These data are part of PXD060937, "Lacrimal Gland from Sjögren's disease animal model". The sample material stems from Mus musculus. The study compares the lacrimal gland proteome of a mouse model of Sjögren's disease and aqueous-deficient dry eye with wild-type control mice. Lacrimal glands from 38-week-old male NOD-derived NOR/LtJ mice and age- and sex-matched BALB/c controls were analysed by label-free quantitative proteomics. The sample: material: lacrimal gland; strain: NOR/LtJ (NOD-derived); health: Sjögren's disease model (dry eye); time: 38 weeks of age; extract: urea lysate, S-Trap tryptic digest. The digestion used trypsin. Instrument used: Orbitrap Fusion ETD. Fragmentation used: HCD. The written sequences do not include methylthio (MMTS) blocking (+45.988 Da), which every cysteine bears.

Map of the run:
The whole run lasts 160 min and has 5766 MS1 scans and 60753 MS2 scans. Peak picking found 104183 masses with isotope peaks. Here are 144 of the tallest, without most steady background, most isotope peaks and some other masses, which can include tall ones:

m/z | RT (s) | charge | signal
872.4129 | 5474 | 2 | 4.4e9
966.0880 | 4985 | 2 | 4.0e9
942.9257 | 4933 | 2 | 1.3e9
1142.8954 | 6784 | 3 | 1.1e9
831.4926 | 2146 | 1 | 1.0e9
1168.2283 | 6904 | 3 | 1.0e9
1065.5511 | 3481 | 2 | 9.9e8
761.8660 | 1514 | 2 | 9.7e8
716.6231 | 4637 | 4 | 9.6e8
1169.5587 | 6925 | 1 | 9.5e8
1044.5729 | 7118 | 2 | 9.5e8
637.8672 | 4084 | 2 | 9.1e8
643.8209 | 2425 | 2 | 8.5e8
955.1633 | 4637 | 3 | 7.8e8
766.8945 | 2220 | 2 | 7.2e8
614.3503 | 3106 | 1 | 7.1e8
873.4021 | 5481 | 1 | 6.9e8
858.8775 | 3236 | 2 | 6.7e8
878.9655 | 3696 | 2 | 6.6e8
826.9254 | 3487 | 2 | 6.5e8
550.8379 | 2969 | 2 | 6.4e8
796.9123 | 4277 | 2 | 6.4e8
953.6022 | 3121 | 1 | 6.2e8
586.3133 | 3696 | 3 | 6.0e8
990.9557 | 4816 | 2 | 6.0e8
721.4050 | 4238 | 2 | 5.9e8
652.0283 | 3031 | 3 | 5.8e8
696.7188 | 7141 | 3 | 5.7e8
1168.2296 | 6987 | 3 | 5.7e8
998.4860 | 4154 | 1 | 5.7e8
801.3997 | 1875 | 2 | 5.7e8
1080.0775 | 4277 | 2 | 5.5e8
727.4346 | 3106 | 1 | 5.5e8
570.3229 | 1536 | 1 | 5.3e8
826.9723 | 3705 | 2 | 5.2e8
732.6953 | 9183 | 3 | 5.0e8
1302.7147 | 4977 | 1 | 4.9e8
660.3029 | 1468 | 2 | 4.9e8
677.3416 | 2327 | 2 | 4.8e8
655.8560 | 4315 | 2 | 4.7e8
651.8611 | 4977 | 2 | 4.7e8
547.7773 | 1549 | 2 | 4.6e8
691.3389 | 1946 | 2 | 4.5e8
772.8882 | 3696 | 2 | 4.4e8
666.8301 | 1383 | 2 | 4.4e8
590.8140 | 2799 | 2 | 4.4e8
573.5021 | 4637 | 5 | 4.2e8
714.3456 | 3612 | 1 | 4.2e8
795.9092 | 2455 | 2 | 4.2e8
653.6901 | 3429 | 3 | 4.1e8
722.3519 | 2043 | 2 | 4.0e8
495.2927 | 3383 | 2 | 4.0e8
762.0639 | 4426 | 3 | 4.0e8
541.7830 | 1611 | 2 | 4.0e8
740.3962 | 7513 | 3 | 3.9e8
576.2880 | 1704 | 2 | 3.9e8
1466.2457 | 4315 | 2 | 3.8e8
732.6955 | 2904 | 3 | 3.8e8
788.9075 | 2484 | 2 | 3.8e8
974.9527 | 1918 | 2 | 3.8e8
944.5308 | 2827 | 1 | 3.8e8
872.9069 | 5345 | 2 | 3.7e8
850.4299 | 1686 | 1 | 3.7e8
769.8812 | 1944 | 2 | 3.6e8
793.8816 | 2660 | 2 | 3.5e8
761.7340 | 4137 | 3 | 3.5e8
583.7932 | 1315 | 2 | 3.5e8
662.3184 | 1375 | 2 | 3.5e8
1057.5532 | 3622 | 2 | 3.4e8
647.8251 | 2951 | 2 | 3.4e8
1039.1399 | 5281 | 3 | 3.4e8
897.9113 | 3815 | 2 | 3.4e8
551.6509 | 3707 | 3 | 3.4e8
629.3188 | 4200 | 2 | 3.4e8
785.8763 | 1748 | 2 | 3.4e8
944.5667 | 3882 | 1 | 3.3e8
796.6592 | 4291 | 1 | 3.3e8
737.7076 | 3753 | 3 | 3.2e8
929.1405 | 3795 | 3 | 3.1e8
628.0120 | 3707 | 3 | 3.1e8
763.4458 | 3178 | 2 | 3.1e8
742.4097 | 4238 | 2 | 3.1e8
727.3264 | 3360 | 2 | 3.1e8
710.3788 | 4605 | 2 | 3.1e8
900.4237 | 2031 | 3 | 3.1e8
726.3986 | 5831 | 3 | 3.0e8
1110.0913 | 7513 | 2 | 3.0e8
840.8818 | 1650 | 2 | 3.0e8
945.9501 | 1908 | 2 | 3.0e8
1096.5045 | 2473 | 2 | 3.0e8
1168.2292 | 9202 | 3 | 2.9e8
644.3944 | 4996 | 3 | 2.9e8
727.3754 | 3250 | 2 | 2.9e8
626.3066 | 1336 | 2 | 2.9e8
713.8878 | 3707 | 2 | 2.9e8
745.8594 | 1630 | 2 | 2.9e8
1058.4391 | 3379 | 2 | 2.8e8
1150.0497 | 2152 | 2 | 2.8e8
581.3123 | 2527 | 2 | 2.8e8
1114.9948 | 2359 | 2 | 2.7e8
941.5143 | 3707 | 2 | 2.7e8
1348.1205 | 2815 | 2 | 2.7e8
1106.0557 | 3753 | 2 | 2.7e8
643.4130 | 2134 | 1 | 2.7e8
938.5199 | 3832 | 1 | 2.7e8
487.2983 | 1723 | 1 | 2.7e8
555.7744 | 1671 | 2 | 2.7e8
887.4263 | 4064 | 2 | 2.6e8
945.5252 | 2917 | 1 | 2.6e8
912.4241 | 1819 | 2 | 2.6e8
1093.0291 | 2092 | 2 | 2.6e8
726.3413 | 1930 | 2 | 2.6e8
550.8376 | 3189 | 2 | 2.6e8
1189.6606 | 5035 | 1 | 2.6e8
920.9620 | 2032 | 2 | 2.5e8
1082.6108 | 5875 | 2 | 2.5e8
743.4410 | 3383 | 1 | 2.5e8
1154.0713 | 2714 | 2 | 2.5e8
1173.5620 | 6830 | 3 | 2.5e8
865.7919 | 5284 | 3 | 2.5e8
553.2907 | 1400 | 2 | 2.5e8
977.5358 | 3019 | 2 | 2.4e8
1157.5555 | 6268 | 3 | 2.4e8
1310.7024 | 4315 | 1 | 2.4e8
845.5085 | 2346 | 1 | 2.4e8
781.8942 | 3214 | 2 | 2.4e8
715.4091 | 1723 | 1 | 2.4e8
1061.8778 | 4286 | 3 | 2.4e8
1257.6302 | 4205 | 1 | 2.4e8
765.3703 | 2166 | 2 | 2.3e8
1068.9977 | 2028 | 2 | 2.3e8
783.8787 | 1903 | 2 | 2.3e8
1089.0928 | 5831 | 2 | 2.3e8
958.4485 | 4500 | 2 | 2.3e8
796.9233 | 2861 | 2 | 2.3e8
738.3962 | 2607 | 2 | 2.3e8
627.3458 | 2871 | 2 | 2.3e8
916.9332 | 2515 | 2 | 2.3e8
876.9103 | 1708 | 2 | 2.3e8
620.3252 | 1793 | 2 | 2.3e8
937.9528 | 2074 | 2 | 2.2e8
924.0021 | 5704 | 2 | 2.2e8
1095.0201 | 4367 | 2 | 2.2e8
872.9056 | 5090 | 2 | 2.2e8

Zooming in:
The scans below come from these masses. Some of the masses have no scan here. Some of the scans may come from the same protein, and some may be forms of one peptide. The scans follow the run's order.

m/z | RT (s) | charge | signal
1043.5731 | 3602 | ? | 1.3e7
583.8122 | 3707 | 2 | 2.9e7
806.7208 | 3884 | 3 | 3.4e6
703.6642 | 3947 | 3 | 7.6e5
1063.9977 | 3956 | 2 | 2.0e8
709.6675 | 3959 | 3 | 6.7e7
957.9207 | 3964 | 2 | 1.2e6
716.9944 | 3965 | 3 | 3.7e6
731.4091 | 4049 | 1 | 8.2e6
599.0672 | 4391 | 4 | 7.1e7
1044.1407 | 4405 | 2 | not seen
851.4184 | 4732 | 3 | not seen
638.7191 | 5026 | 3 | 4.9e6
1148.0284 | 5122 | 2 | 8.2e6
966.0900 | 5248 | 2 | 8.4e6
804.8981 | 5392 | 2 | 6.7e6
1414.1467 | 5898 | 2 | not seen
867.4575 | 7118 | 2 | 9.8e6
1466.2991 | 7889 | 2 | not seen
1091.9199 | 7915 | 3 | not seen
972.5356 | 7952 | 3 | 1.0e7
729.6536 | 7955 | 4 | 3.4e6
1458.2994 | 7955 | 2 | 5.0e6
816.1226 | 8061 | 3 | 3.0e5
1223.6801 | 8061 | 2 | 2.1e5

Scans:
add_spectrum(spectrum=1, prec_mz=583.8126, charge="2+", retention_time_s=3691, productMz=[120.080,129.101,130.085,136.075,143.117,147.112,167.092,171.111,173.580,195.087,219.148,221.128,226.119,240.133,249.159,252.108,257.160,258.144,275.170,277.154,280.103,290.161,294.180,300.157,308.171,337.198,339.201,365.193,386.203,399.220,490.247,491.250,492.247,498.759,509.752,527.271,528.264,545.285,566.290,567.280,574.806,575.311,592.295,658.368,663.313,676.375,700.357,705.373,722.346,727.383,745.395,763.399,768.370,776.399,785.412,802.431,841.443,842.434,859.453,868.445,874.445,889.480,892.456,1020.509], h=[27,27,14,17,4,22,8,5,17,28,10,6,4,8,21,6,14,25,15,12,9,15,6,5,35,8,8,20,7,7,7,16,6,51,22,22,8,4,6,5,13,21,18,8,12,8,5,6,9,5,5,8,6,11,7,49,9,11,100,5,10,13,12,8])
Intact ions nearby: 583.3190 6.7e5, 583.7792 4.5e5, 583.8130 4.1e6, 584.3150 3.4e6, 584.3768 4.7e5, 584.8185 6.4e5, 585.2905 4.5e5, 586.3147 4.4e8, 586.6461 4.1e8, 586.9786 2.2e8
Sequences that fit:
1. LGHGPLTSEQK [0.99]
Source protein: Odorant-binding protein 1a (Obp1a, Q9D3H2)
Annotated peaks: y1-H2O 129.10, y1-NH3 130.09, a2 143.12, y1 147.11, GH-CO internal 167.09, b2 171.11, GH internal 195.09, GHG internal 252.11, y2-H2O 257.16, y2-NH3 258.14, y2 275.17, b3-H2O 290.16, b3 308.17, a4 337.20, b4 365.19, y3-H2O 386.20, y9-NH3++ 490.25, y4 491.25, y9++ 498.76, y10++ 527.27, PLTSE internal 528.26, p-H2O++ 574.81, y5 592.30, b7-H2O 658.37, b7 676.38, y6 705.37, b8-H2O 745.40, b8 763.40, y7-NH3 785.41, y7 802.43, y8-H2O 841.44, y8-NH3 842.43, y8 859.45, b9-H2O 874.45, b9 892.46, b10 1020.51

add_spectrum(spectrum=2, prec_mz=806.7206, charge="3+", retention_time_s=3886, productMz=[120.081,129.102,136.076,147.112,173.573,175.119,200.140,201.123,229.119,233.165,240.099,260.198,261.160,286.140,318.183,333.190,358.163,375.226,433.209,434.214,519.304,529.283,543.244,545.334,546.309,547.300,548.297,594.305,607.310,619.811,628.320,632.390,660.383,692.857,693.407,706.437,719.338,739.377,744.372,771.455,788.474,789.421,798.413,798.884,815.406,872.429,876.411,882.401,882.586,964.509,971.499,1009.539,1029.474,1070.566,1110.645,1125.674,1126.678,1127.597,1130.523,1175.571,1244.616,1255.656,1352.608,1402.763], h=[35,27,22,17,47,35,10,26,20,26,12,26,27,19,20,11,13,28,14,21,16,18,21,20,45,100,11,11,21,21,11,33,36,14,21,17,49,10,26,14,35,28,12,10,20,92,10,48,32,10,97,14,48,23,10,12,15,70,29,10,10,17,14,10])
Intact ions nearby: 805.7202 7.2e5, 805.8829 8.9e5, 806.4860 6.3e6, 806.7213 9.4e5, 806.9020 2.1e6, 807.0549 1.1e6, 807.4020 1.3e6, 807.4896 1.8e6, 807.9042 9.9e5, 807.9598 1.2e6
Sequences that fit:
1. YKLVDESPENLTFYSENVDR [0.90]
Source protein: Odorant-binding protein 1a (Obp1a, Q9D3H2)
Annotated peaks: immonium F 120.08, immonium Y 136.08, y1 175.12, y6 719.34, y7 882.40, y8 1029.47, y9 1130.52, b10 1175.57

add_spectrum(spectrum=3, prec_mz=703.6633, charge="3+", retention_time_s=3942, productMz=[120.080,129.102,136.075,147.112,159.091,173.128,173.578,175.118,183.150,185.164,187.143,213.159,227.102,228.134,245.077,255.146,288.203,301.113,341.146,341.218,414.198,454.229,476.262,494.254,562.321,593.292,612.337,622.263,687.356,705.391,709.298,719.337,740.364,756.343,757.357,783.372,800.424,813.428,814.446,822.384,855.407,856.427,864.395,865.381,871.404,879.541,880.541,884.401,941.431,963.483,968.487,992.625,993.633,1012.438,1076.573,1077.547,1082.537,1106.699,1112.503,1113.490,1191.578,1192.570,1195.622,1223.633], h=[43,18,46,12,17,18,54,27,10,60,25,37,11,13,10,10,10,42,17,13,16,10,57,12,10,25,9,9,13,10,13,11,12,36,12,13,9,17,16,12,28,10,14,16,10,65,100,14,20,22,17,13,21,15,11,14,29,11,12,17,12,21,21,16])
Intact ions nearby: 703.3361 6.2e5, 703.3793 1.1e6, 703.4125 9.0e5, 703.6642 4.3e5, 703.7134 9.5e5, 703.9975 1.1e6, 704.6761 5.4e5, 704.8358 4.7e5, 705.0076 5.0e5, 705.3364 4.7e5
Sequences that fit:
1. LVDESPENLT[Dehydrated]FYSENVDR [0.20]
2. LVDESPENLTFYS[Dehydrated]ENVDR [0.05]
Positional isomers that this scan does not fully resolve.
Source protein: Odorant-binding protein 1a (Obp1a, Q9D3H2), if the peptide is right
Annotated peaks, assuming the first: immonium F 120.08, immonium Y 136.08, y1 175.12, a2 185.16, b2 213.16, PEN internal 341.15, PENL internal 454.23, y6 719.34, y13++ 783.37, y7-H2O 864.40, y7-NH3 865.38, b8 884.40, y8-NH3 1012.44, y9 1112.50

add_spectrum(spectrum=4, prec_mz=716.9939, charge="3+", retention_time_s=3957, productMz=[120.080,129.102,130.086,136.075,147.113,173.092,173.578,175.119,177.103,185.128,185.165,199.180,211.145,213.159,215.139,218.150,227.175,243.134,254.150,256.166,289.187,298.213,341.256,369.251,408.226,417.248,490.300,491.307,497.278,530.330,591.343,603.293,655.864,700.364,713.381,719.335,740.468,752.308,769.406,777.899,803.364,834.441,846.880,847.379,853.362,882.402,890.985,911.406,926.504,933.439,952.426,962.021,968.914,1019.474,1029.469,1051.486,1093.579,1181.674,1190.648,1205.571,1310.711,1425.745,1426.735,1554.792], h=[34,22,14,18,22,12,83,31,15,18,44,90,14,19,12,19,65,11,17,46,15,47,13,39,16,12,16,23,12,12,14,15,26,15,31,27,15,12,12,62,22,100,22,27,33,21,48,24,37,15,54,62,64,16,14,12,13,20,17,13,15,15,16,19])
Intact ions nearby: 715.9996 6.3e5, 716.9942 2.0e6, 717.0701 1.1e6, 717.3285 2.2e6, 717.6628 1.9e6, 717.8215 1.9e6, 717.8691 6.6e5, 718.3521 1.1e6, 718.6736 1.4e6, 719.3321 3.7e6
Compared with scan 2, the neutral mass is about 269.18 Da lighter. Shared peaks include that scan's y1, y6, y7 and y8.
Sequences that fit:
1. LVDESPENLTFYSENVDR + a sodium ion in place of a proton (+21.982 Da) (site open) [0.90]
Source protein: Odorant-binding protein 1a (Obp1a, Q9D3H2)
Annotated peaks: immonium F 120.08, immonium Y 136.08, y1 175.12, a2 185.17, b2 213.16, y6 719.34, y13++ 803.36, y14++ 846.88, y14++ M+1 847.38, y7 882.40, y15++ 911.41, y16++ 968.91, b9 1019.47, y8 1029.47

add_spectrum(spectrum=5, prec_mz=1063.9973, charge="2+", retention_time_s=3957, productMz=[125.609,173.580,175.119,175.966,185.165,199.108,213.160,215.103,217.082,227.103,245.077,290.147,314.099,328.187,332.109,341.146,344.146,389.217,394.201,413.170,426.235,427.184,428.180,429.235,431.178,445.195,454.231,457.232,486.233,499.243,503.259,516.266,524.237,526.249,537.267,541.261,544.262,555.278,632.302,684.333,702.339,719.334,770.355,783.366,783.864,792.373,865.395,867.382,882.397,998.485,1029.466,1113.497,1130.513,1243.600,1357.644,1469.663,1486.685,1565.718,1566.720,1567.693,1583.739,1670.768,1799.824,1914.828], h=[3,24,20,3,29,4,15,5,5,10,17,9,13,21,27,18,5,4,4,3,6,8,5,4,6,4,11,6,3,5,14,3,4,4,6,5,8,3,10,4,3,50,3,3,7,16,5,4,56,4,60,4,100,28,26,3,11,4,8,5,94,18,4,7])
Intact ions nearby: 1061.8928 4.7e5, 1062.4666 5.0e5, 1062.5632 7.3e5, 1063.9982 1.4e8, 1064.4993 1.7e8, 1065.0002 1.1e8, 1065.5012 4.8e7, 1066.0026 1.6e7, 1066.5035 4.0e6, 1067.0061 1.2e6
Against scan 4, this peptide measures about 21.98 Da lighter. Recurring here: scan 4's b2, y1, y6, y7 and y8. Moved by the same mass, divided by the ion's charge: that scan's y13++ to 792.37.
Sequences that fit:
1. LVDESPENLTFYSENVDR [0.99]
Source protein: Odorant-binding protein 1a (Obp1a, Q9D3H2)
Annotated peaks: y1 175.12, a2 185.17, PE-CO internal 199.11, b2 213.16, VD internal 215.10, ES internal 217.08, PE internal 227.10, DE internal 245.08, y2 290.15, DES-H2O internal 314.10, b3 328.19, DES internal 332.11, PEN internal 341.15, VDE internal 344.15, y3 389.22, SPEN internal 428.18, a4 429.24, VDES internal 431.18, PENL internal 454.23, b4 457.23, y4-NH3 486.23, y4 503.26, a5 516.27, b5-H2O 526.25, b5 544.26, PENLT internal 555.28, y5 632.30, y6 719.33, b7 770.36, y13-H2O++ 783.37, y13-NH3++ 783.86, y13++ 792.37, b8-NH3 867.38, y7 882.40, y8 1029.47, y9-NH3 1113.50, y9 1130.51, y10 1243.60, y11 1357.64, y12-NH3 1469.66, y12 1486.69, y13-H2O 1565.72, y13-NH3 1566.72, y13 1583.74, y14 1670.77, y15 1799.82, y16 1914.83

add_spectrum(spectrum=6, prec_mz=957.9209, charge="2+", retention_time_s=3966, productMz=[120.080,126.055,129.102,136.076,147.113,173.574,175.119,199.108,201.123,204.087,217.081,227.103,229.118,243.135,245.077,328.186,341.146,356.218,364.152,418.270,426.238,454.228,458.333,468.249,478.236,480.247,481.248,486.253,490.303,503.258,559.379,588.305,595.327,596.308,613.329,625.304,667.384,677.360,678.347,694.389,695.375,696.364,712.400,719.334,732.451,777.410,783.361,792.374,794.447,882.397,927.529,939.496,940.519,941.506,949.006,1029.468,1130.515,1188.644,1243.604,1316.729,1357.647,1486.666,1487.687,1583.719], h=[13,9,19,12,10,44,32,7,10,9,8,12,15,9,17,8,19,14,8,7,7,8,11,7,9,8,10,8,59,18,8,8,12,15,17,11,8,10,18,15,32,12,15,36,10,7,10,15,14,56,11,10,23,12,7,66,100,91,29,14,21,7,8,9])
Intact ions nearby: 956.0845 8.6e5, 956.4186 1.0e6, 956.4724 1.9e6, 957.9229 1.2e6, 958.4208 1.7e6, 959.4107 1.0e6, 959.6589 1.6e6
Relative to scan 5, this peptide measures about 212.15 Da lighter. Shared peaks include scan 5's y7, y8, y9, y10, y11, y12, y13 and y13++. Shifted by that mass: that scan's b4 to 245.08 (b2 here).
Sequences that fit:
1. DESPENLTFYSENVDR [0.99]
Source protein: Odorant-binding protein 1a (Obp1a, Q9D3H2)
Annotated peaks: immonium F 120.08, immonium Y 136.08, y1 175.12, a2 217.08, b2 245.08, PEN internal 341.15, PENL internal 454.23, y4 503.26, y6 719.33, y13-H2O++ 783.36, y13++ 792.37, y7 882.40, y8 1029.47, y9 1130.52, y10 1243.60, y11 1357.65, y12 1486.67, y13 1583.72

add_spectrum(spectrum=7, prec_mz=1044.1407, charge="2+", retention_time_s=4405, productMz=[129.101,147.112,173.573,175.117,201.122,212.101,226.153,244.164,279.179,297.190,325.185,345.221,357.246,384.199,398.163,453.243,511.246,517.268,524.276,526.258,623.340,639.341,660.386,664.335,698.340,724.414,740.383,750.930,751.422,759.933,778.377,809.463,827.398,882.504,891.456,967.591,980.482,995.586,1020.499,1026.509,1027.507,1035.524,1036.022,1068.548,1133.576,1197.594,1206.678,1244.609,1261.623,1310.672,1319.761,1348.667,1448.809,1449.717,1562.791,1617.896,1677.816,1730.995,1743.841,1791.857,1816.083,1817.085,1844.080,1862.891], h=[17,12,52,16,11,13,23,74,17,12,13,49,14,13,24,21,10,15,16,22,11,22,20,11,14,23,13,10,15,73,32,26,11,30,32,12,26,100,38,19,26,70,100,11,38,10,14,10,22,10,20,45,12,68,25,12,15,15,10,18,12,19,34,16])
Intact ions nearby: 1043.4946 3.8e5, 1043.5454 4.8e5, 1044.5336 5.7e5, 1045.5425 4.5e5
Sequences that fit:
1. RVTIAQGGVLPNIQAVLLPK [0.99]
Source protein: Histone H2A type 1-B (H2ac4, C0HKE1) (or a close relative)
Annotated peaks: y1-H2O 129.10, y1 147.11, y2-H2O 226.15, y2 244.16, LPN internal 325.19, y3 357.25, PNIQ internal 453.24, PNIQA internal 524.28, PNIQAV internal 623.34, b13++ 660.39, b14++ 724.41, b15-H2O++ 750.93, b15-NH3++ 751.42, b15++ 759.93, b16++ 809.46, b9 882.50, a10 967.59, b10 995.59, b12 1206.68, b13 1319.76, b17 1731.00, a18 1816.08, a18 M+1 1817.09, b18 1844.08

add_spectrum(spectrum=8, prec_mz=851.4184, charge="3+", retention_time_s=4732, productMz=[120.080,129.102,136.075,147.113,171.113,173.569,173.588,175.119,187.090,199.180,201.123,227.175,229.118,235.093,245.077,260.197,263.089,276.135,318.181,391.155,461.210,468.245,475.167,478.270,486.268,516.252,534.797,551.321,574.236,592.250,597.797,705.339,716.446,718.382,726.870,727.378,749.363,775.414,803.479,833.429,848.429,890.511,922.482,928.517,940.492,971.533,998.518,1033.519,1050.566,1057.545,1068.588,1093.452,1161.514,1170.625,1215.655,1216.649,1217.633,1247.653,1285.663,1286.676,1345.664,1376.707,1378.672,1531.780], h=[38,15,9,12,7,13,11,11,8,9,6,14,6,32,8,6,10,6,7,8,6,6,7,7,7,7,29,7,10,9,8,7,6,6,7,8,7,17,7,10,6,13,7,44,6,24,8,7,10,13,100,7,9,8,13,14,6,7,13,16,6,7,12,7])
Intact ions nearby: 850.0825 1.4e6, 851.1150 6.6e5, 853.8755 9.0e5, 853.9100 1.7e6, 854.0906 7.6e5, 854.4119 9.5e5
Sequences that fit:
1. CLQSGVLFQDEAFPPVSHSLGFK [0.90]
Source protein: Calpain-1 catalytic subunit (Capn1, O35350)
Annotated peaks: immonium F 120.08, y1-H2O 129.10, y1 147.11, LG internal 171.11, SL internal 201.12, a2 235.09, b2-H2O 245.08, b2 263.09, FQ internal 276.14, LGF internal 318.18, y9++ 486.27, y10++ 534.80, y5 551.32, y7 775.41, y9 971.53, y10-H2O 1050.57, y10 1068.59, y11 1215.66, y11 M+1 1216.65

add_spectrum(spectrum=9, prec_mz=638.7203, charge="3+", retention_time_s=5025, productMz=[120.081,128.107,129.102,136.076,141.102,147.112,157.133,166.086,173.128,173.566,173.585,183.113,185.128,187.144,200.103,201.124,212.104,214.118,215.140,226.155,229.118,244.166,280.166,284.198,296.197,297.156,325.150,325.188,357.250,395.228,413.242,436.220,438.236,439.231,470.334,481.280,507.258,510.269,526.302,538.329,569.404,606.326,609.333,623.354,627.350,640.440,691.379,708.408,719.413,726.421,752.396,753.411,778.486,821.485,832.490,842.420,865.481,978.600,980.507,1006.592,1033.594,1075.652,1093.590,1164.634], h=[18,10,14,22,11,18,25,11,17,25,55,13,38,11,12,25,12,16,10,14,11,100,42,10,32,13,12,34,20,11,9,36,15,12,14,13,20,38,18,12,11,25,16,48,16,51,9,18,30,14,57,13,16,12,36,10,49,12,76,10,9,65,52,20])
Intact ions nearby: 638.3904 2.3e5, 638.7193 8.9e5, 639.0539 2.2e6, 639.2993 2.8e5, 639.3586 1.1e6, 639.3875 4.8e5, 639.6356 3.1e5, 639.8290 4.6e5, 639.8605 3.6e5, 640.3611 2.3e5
Compared with scan 7, this peptide measures about 173.13 Da lighter. The peaks in common include scan 7's y1, y2 and y3.
Sequences that fit:
1. VTIAQGGVLPN[Ammonia-loss]IQAVLLPK [0.55]
2. VTIAQGGVLPNIQ[Ammonia-loss]AVLLPK [0.20]
Positional isomers that this scan does not fully resolve.
Source protein: Histone H2A type 1-B (H2ac4, C0HKE1) (or a close relative), if the peptide is right
Annotated peaks, assuming the first: y1-H2O 129.10, y1 147.11, a2 173.13, b2-H2O 183.11, b2 201.12, GGV internal 214.12, y2-H2O 226.16, y2 244.17, AVL internal 284.20, b3-H2O 296.20, y3 357.25, PN[Ammonia-loss]IQ internal 436.22, y4 470.33, PN[Ammonia-loss]IQA internal 507.26, y10++ 538.33, y5 569.40, PN[Ammonia-loss]IQAV internal 606.33, b7-H2O 609.33, b7 627.35, y6 640.44, b8-H2O 708.41, b8 726.42, b9-H2O 821.49, y9 978.60, y10 1075.65

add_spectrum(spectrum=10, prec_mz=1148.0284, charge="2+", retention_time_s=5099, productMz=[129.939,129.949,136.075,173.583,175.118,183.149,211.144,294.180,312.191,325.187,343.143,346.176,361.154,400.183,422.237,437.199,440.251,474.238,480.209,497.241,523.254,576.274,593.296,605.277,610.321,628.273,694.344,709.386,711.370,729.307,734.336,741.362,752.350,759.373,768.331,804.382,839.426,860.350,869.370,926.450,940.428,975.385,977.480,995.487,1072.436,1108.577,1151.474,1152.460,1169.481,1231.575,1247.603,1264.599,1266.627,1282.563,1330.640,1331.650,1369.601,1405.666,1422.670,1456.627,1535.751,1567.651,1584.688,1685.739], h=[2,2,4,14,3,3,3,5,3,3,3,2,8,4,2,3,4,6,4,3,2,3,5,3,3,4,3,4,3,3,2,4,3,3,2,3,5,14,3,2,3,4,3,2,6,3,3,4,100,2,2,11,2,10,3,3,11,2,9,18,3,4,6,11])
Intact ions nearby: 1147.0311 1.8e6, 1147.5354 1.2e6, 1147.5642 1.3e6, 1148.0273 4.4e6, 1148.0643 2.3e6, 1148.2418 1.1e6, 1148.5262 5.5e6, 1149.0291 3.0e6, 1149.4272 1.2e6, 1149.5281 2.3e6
Sequences that fit:
1. LDGNPLTQSSLPPDMYECLR [0.99]
Source protein: Lumican (Lum, P51885)
Annotated peaks: immonium Y 136.08, y1 175.12, PL-CO internal 183.15, PL internal 211.14, PLT-H2O internal 294.18, PLT internal 312.19, NPL internal 325.19, b4 400.18, y3 437.20, PLTQ internal 440.25, b5-NH3 480.21, b5 497.24, b6-NH3 593.30, b6 610.32, b7-NH3 694.34, b7 711.37, y5 729.31, b8 839.43, y6 860.35, b9 926.45, y7 975.39, b10-H2O 995.49, y8 1072.44, b11-H2O 1108.58, y9-H2O 1151.47, y9-NH3 1152.46, y9 1169.48, y10 1282.56, y11 1369.60, y12 1456.63, y13-NH3 1567.65, y13 1584.69, y14 1685.74

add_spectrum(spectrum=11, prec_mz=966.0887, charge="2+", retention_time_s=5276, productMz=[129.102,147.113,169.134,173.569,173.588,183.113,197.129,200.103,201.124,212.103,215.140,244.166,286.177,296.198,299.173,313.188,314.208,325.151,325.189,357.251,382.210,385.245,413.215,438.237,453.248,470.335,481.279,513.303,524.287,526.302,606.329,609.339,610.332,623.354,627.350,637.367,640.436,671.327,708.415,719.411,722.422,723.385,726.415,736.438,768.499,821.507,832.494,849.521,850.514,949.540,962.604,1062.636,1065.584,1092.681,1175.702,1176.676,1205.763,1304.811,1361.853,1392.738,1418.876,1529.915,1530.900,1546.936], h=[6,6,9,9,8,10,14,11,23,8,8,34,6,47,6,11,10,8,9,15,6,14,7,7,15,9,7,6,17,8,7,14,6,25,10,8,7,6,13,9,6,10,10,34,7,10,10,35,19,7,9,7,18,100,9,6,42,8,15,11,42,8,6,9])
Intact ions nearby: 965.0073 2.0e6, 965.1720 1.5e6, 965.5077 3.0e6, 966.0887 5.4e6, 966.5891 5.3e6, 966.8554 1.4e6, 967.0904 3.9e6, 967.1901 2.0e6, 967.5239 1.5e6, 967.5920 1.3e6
Against scan 7, this peptide measures about 156.10 Da lighter. The peaks in common include that scan's y1, y2 and y3. Moved by the same mass: scan 7's b9 to 726.42 (b8 here).
Sequences that fit:
1. VTIAQGGVLPNIQAVLLPK [0.99]
Source protein: Histone H2A type 1-B (H2ac4, C0HKE1) (or a close relative)
Annotated peaks: y1-H2O 129.10, y1 147.11, b2-H2O 183.11, TI-H2O internal 197.13, AQ internal 200.10, b2 201.12, PN internal 212.10, TI internal 215.14, y2 244.17, TIA internal 286.18, b3-H2O 296.20, QAV internal 299.17, IAQ internal 313.19, b3 314.21, LPN internal 325.19, y3 357.25, b4 385.25, PNIQ internal 453.25, y4 470.34, b5 513.30, PNIQA internal 524.29, b7-H2O 609.34, PNIQAV internal 623.35, b7 627.35, y6 640.44, b8 726.42, y7 768.50, y10 1092.68, y11 1205.76, y13 1361.85, y14 1418.88, y15-NH3 1529.92, y15 1546.94

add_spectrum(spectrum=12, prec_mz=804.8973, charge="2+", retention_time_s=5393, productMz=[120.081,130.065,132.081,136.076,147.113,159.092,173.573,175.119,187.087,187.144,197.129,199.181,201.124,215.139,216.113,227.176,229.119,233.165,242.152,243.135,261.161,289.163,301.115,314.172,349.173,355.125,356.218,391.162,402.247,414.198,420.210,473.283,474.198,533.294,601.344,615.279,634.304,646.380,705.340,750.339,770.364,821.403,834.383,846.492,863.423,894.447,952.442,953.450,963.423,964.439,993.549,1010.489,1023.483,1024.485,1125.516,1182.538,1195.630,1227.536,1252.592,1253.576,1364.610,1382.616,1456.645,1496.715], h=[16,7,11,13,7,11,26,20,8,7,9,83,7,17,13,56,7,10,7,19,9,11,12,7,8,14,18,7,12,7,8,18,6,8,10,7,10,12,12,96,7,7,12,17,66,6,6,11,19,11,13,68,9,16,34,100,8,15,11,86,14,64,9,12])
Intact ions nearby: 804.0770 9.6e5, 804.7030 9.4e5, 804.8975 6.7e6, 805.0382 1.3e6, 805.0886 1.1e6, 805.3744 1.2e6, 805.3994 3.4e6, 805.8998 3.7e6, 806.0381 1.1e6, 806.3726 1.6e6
Sequences that fit:
1. LLEAGDFICQALNR [0.99]
Source protein: Hydroxymethylglutaryl-CoA lyase, mitochondrial (Hmgcl, P38060)
Annotated peaks: immonium F 120.08, y1 175.12, a2 199.18, LE-CO internal 215.14, b2 227.18, FI-CO internal 233.17, LE internal 243.14, FI internal 261.16, y2 289.16, LEA internal 314.17, b3 356.22, AGDF internal 391.16, y3 402.25, y4 473.28, y5 601.34, y6 750.34, y7 863.42, y8 1010.49, y9 1125.52, y10 1182.54, y11 1253.58, y12-H2O 1364.61, y12 1382.62

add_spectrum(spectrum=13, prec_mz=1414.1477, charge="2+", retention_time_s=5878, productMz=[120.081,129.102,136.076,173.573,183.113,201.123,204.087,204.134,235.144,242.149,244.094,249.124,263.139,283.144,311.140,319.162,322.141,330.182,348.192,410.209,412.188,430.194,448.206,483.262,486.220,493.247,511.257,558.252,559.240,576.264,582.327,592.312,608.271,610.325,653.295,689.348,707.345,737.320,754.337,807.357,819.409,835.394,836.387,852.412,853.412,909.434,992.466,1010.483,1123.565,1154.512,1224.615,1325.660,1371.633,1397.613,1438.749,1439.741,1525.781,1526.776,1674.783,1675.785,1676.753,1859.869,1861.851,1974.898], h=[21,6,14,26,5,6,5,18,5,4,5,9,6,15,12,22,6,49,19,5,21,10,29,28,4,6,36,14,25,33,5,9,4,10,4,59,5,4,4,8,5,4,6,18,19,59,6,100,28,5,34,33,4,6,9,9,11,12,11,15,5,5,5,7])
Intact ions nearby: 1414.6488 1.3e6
Sequences that fit:
1. VTFYVNEN[Deamidated]GQCSLTTITGYLQEDGK [0.85]
2. VTFYVNENGQCSLTTITGYLQEDGK with an M+1 precursor [0.10]
Deamidation and a 13C precursor both add about 1 Da.
Source protein: Odorant-binding protein 1a (Obp1a, Q9D3H2)
Annotated peaks, assuming the first: immonium F 120.08, y1-H2O 129.10, immonium Y 136.08, b2-H2O 183.11, b2 201.12, y2 204.13, YV-CO internal 235.14, LQ internal 242.15, NE internal 244.09, TF internal 249.12, YV internal 263.14, FY-CO internal 283.14, FY internal 311.14, y3 319.16, TGY internal 322.14, b3-H2O 330.18, b3 348.19, FYV internal 410.21, TFY internal 412.19, y4-H2O 430.19, y4 448.21, a4 483.26, LQED internal 486.22, b4-H2O 493.25, b4 511.26, y5-H2O 558.25, y5-NH3 559.24, y5 576.26, a5 582.33, b5-H2O 592.31, b5 610.33, y6 689.35, b6-NH3 707.35, b7-H2O 835.39, b7-NH3 836.39, y7 852.41, b7 853.41, y8 909.43, y9-H2O 992.47, y9 1010.48, y10 1123.57, y11 1224.62, y12 1325.66, y13 1438.75, y13 M+1 1439.74, y14 1525.78, y14 M+1 1526.78, y15 1674.78, y15 M+1 1675.79, y17 1859.87, y18 1974.90

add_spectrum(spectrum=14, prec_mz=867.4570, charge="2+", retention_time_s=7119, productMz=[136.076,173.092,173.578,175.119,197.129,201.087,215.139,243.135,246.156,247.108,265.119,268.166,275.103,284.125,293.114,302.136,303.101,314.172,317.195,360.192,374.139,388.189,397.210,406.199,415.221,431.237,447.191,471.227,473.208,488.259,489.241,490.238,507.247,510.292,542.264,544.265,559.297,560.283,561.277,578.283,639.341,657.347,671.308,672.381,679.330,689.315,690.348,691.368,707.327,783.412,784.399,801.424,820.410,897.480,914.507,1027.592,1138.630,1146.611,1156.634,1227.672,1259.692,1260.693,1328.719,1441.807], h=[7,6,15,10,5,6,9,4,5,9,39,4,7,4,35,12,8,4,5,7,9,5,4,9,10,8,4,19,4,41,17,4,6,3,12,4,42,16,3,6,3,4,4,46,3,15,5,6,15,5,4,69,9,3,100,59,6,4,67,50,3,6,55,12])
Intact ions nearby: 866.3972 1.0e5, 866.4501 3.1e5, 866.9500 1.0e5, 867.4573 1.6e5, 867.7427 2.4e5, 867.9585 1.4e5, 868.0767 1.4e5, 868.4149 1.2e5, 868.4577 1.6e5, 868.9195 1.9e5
Sequences that fit:
1. EYLTAEILELAGNAAR [0.99]
Source protein: Histone H2A type 1-B (H2ac4, C0HKE1) (or a close relative)
Annotated peaks: immonium Y 136.08, TA internal 173.09, y1 175.12, LT-H2O internal 197.13, AE internal 201.09, LT internal 215.14, EI internal 243.14, y2 246.16, a2 265.12, b2-H2O 275.10, TAE-H2O internal 284.13, b2 293.11, TAE internal 302.14, AEI internal 314.17, y3 317.20, b3-H2O 388.19, b3 406.20, LTAE internal 415.22, y4 431.24, y5 488.26, b4-H2O 489.24, b4 507.25, y6-NH3 542.26, y6 559.30, b5 578.28, y7 672.38, a6 679.33, b6-H2O 689.32, b6 707.33, y8-H2O 783.41, y8-NH3 784.40, y8 801.42, b7 820.41, y9-NH3 897.48, y9 914.51, y10 1027.59, y11-H2O 1138.63, y11 1156.63, y12 1227.67, y13 1328.72, y14 1441.81

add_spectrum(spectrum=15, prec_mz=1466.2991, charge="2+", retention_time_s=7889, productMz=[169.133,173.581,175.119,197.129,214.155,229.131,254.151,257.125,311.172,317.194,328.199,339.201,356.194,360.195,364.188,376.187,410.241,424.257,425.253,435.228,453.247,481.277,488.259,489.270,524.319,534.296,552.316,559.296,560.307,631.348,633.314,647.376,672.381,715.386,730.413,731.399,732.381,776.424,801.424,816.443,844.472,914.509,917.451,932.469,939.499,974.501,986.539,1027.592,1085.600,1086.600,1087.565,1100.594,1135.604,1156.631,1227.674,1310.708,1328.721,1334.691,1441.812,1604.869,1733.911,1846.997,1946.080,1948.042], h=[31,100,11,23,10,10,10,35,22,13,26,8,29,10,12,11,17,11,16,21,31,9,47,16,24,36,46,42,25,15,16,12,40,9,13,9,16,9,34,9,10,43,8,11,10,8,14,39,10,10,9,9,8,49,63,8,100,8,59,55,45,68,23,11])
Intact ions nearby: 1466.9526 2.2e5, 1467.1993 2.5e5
Sequences that fit: unidentified

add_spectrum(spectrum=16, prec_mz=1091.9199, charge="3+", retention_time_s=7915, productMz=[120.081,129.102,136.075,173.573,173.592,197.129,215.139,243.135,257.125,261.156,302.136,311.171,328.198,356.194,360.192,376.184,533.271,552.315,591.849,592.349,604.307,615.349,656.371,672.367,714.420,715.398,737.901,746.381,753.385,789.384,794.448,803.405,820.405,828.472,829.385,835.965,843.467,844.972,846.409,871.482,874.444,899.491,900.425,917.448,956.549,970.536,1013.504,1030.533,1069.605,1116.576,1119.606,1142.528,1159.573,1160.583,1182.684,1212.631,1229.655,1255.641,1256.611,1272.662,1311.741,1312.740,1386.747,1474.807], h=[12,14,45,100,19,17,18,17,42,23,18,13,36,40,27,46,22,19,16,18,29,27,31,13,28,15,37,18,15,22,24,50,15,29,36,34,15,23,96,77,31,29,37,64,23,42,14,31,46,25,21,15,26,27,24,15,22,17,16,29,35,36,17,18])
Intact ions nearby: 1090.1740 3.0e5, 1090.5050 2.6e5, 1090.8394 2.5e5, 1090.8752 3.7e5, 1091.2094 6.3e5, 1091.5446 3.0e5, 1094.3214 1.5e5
Sequences that fit:
1. VGAGAPVYLAAVLEYLTAEILELAGNAAR[Deamidated]DNK [0.90]
Source protein: Histone H2A type 1-B (H2ac4, C0HKE1) (or a close relative)
Annotated peaks: a2 129.10, immonium Y 136.08, PV internal 197.13, LT internal 215.14, LE internal 243.14, NAA internal 257.13, y2 261.16, TAE internal 302.14, a5 328.20, b5 356.19, PVY internal 360.19, y3 376.18, y4 533.27, b7 552.32, y5 604.31, PVYLAA internal 615.35, y7 789.38, b9 828.47, y8-NH3 829.39, y8 846.41, b10 899.49, y9-NH3 900.43, y9 917.45, b11 970.54, y10-NH3 1013.50, y10 1030.53, b12 1069.61, y11 1159.57, y11 M+1 1160.58, b13 1182.68, y12-NH3 1255.64, y12 1272.66, b14 1311.74, b14 M+1 1312.74, b15 1474.81

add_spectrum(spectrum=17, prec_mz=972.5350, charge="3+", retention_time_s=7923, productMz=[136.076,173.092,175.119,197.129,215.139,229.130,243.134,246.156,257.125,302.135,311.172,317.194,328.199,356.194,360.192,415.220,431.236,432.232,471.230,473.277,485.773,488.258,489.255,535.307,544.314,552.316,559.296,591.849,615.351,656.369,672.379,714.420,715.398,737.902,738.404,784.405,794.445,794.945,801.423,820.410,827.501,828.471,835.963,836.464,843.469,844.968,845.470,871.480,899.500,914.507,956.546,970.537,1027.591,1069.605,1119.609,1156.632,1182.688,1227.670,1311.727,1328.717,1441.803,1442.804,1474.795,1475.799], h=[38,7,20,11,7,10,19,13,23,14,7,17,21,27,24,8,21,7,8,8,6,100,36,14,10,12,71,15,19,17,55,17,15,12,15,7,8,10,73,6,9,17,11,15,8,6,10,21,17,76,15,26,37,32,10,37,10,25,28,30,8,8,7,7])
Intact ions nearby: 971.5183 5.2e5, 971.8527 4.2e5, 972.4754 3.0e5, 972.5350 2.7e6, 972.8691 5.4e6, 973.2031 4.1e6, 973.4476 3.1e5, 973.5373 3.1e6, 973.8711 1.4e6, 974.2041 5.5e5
Compared with scan 14, the neutral mass is about 1181.68 Da heavier. The peaks in common include that scan's y7, y8, y9, y10, y11, y12, y13 and y14. Shifted by that mass: scan 14's b2 to 1474.80 (b15 here).
Sequences that fit:
1. VGAGAPVYLAAVLEYLTAEILELAGNAAR [0.99]
Source protein: Histone H2A type 1-B (H2ac4, C0HKE1) (or a close relative)
Annotated peaks: immonium Y 136.08, TA internal 173.09, y1 175.12, PV internal 197.13, LT internal 215.14, y2-NH3 229.13, LE internal 243.13, y2 246.16, NAA internal 257.13, TAE internal 302.14, y3 317.19, a5 328.20, b5 356.19, PVY internal 360.19, LTAE internal 415.22, y4 431.24, y5-NH3 471.23, PVYL internal 473.28, y5 488.26, PVYLA internal 544.31, b7 552.32, y6 559.30, PVYLAA internal 615.35, y7 672.38, y8 801.42, b10 899.50, y9 914.51, b11 970.54, y10 1027.59, b12 1069.61, y11 1156.63, b13 1182.69, y12 1227.67, b14 1311.73, y13 1328.72, y14 1441.80, y14 M+1 1442.80, b15 1474.80, b15 M+1 1475.80

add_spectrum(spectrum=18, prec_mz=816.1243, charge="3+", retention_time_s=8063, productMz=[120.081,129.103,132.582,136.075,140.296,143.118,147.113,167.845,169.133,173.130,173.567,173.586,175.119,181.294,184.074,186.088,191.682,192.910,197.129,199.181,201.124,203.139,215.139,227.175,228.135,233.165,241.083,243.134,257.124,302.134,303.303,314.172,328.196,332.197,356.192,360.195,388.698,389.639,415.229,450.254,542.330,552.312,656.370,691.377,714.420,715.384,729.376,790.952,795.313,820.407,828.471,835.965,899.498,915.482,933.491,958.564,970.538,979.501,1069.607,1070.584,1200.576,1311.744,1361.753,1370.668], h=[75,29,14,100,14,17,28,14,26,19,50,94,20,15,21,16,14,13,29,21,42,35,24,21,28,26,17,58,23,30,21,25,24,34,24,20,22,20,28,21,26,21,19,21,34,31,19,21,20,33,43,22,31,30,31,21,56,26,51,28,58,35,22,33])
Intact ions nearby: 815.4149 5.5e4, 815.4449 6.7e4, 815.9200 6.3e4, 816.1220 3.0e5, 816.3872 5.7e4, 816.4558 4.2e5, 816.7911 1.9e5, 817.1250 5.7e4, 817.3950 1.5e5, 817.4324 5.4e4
Against scan 17, the neutral mass is about 469.23 Da lighter. Recurring here: scan 17's b5, b7, b10, b11, b12 and b14.
Sequences that fit:
1. VGAGAPVYLAAVLEYLTAEILELA [0.90]
Source protein: Histone H2A type 1-B (H2ac4, C0HKE1) (or a close relative)
Annotated peaks: a2 129.10, immonium Y 136.08, GAG internal 186.09, y2 203.14, b3 228.14, GAGA internal 257.12, TAE internal 302.13, y3-H2O 314.17, a5 328.20, b5 356.19, PVY internal 360.20, b7 552.31, b8 715.38, b9 828.47, b10 899.50, b11 970.54, b12 1069.61, b14 1311.74

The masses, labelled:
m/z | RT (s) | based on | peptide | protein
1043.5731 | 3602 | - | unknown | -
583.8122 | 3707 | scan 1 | LGHGPLTSEQK | Obp1a
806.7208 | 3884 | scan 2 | YKLVDESPENLTFYSENVDR | Obp1a
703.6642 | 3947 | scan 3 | LVDESPENLT[Dehydrated]FYSENVDR (only a guess) | Obp1a, if the peptide is right
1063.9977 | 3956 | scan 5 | LVDESPENLTFYSENVDR | Obp1a
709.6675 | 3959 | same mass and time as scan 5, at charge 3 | LVDESPENLTFYSENVDR | Obp1a
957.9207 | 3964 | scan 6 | DESPENLTFYSENVDR | Obp1a
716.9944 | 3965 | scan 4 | LVDESPENLTFYSENVDR + a sodium ion in place of a proton (+21.982 Da) (site open) | Obp1a
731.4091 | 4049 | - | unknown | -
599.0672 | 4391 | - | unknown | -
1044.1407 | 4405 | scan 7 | RVTIAQGGVLPNIQAVLLPK | H2ac4 (or a close relative)
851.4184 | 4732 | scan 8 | CLQSGVLFQDEAFPPVSHSLGFK | Capn1
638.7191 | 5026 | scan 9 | VTIAQGGVLPN[Ammonia-loss]IQAVLLPK (uncertain) | H2ac4 (or a close relative), if the peptide is right
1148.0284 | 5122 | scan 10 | LDGNPLTQSSLPPDMYECLR | Lum
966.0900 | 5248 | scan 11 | VTIAQGGVLPNIQAVLLPK | H2ac4 (or a close relative)
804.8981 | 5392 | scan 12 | LLEAGDFICQALNR | Hmgcl
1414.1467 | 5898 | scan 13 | VTFYVNEN[Deamidated]GQCSLTTITGYLQEDGK | Obp1a
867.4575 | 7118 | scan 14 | EYLTAEILELAGNAAR | H2ac4 (or a close relative)
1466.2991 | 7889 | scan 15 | unknown | -
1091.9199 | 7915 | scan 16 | VGAGAPVYLAAVLEYLTAEILELAGNAAR[Deamidated]DNK | H2ac4 (or a close relative)
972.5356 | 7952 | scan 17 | VGAGAPVYLAAVLEYLTAEILELAGNAAR | H2ac4 (or a close relative)
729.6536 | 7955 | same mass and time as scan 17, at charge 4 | VGAGAPVYLAAVLEYLTAEILELAGNAAR | H2ac4 (or a close relative)
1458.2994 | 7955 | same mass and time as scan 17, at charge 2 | VGAGAPVYLAAVLEYLTAEILELAGNAAR | H2ac4 (or a close relative)
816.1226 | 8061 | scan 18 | VGAGAPVYLAAVLEYLTAEILELA | H2ac4 (or a close relative)
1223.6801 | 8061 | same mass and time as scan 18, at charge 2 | VGAGAPVYLAAVLEYLTAEILELA | H2ac4 (or a close relative)

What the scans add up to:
- Scans 1, 2, 4, 5, 6 and 13: 5 peptides of Odorant-binding protein 1a (Obp1a, Q9D3H2). These scans cover residues 59-83, 95-114 and 125-135 of its 163 residues. Scan 3 may belong here too.
- Scans 7, 11, 14, 16, 17 and 18: 6 peptides of Histone H2A type 1-B (H2ac4, C0HKE1). These scans cover residues 44-75 and 100-119 of its 130 residues. Each could also come from a close relative. Scan 9 may belong here too.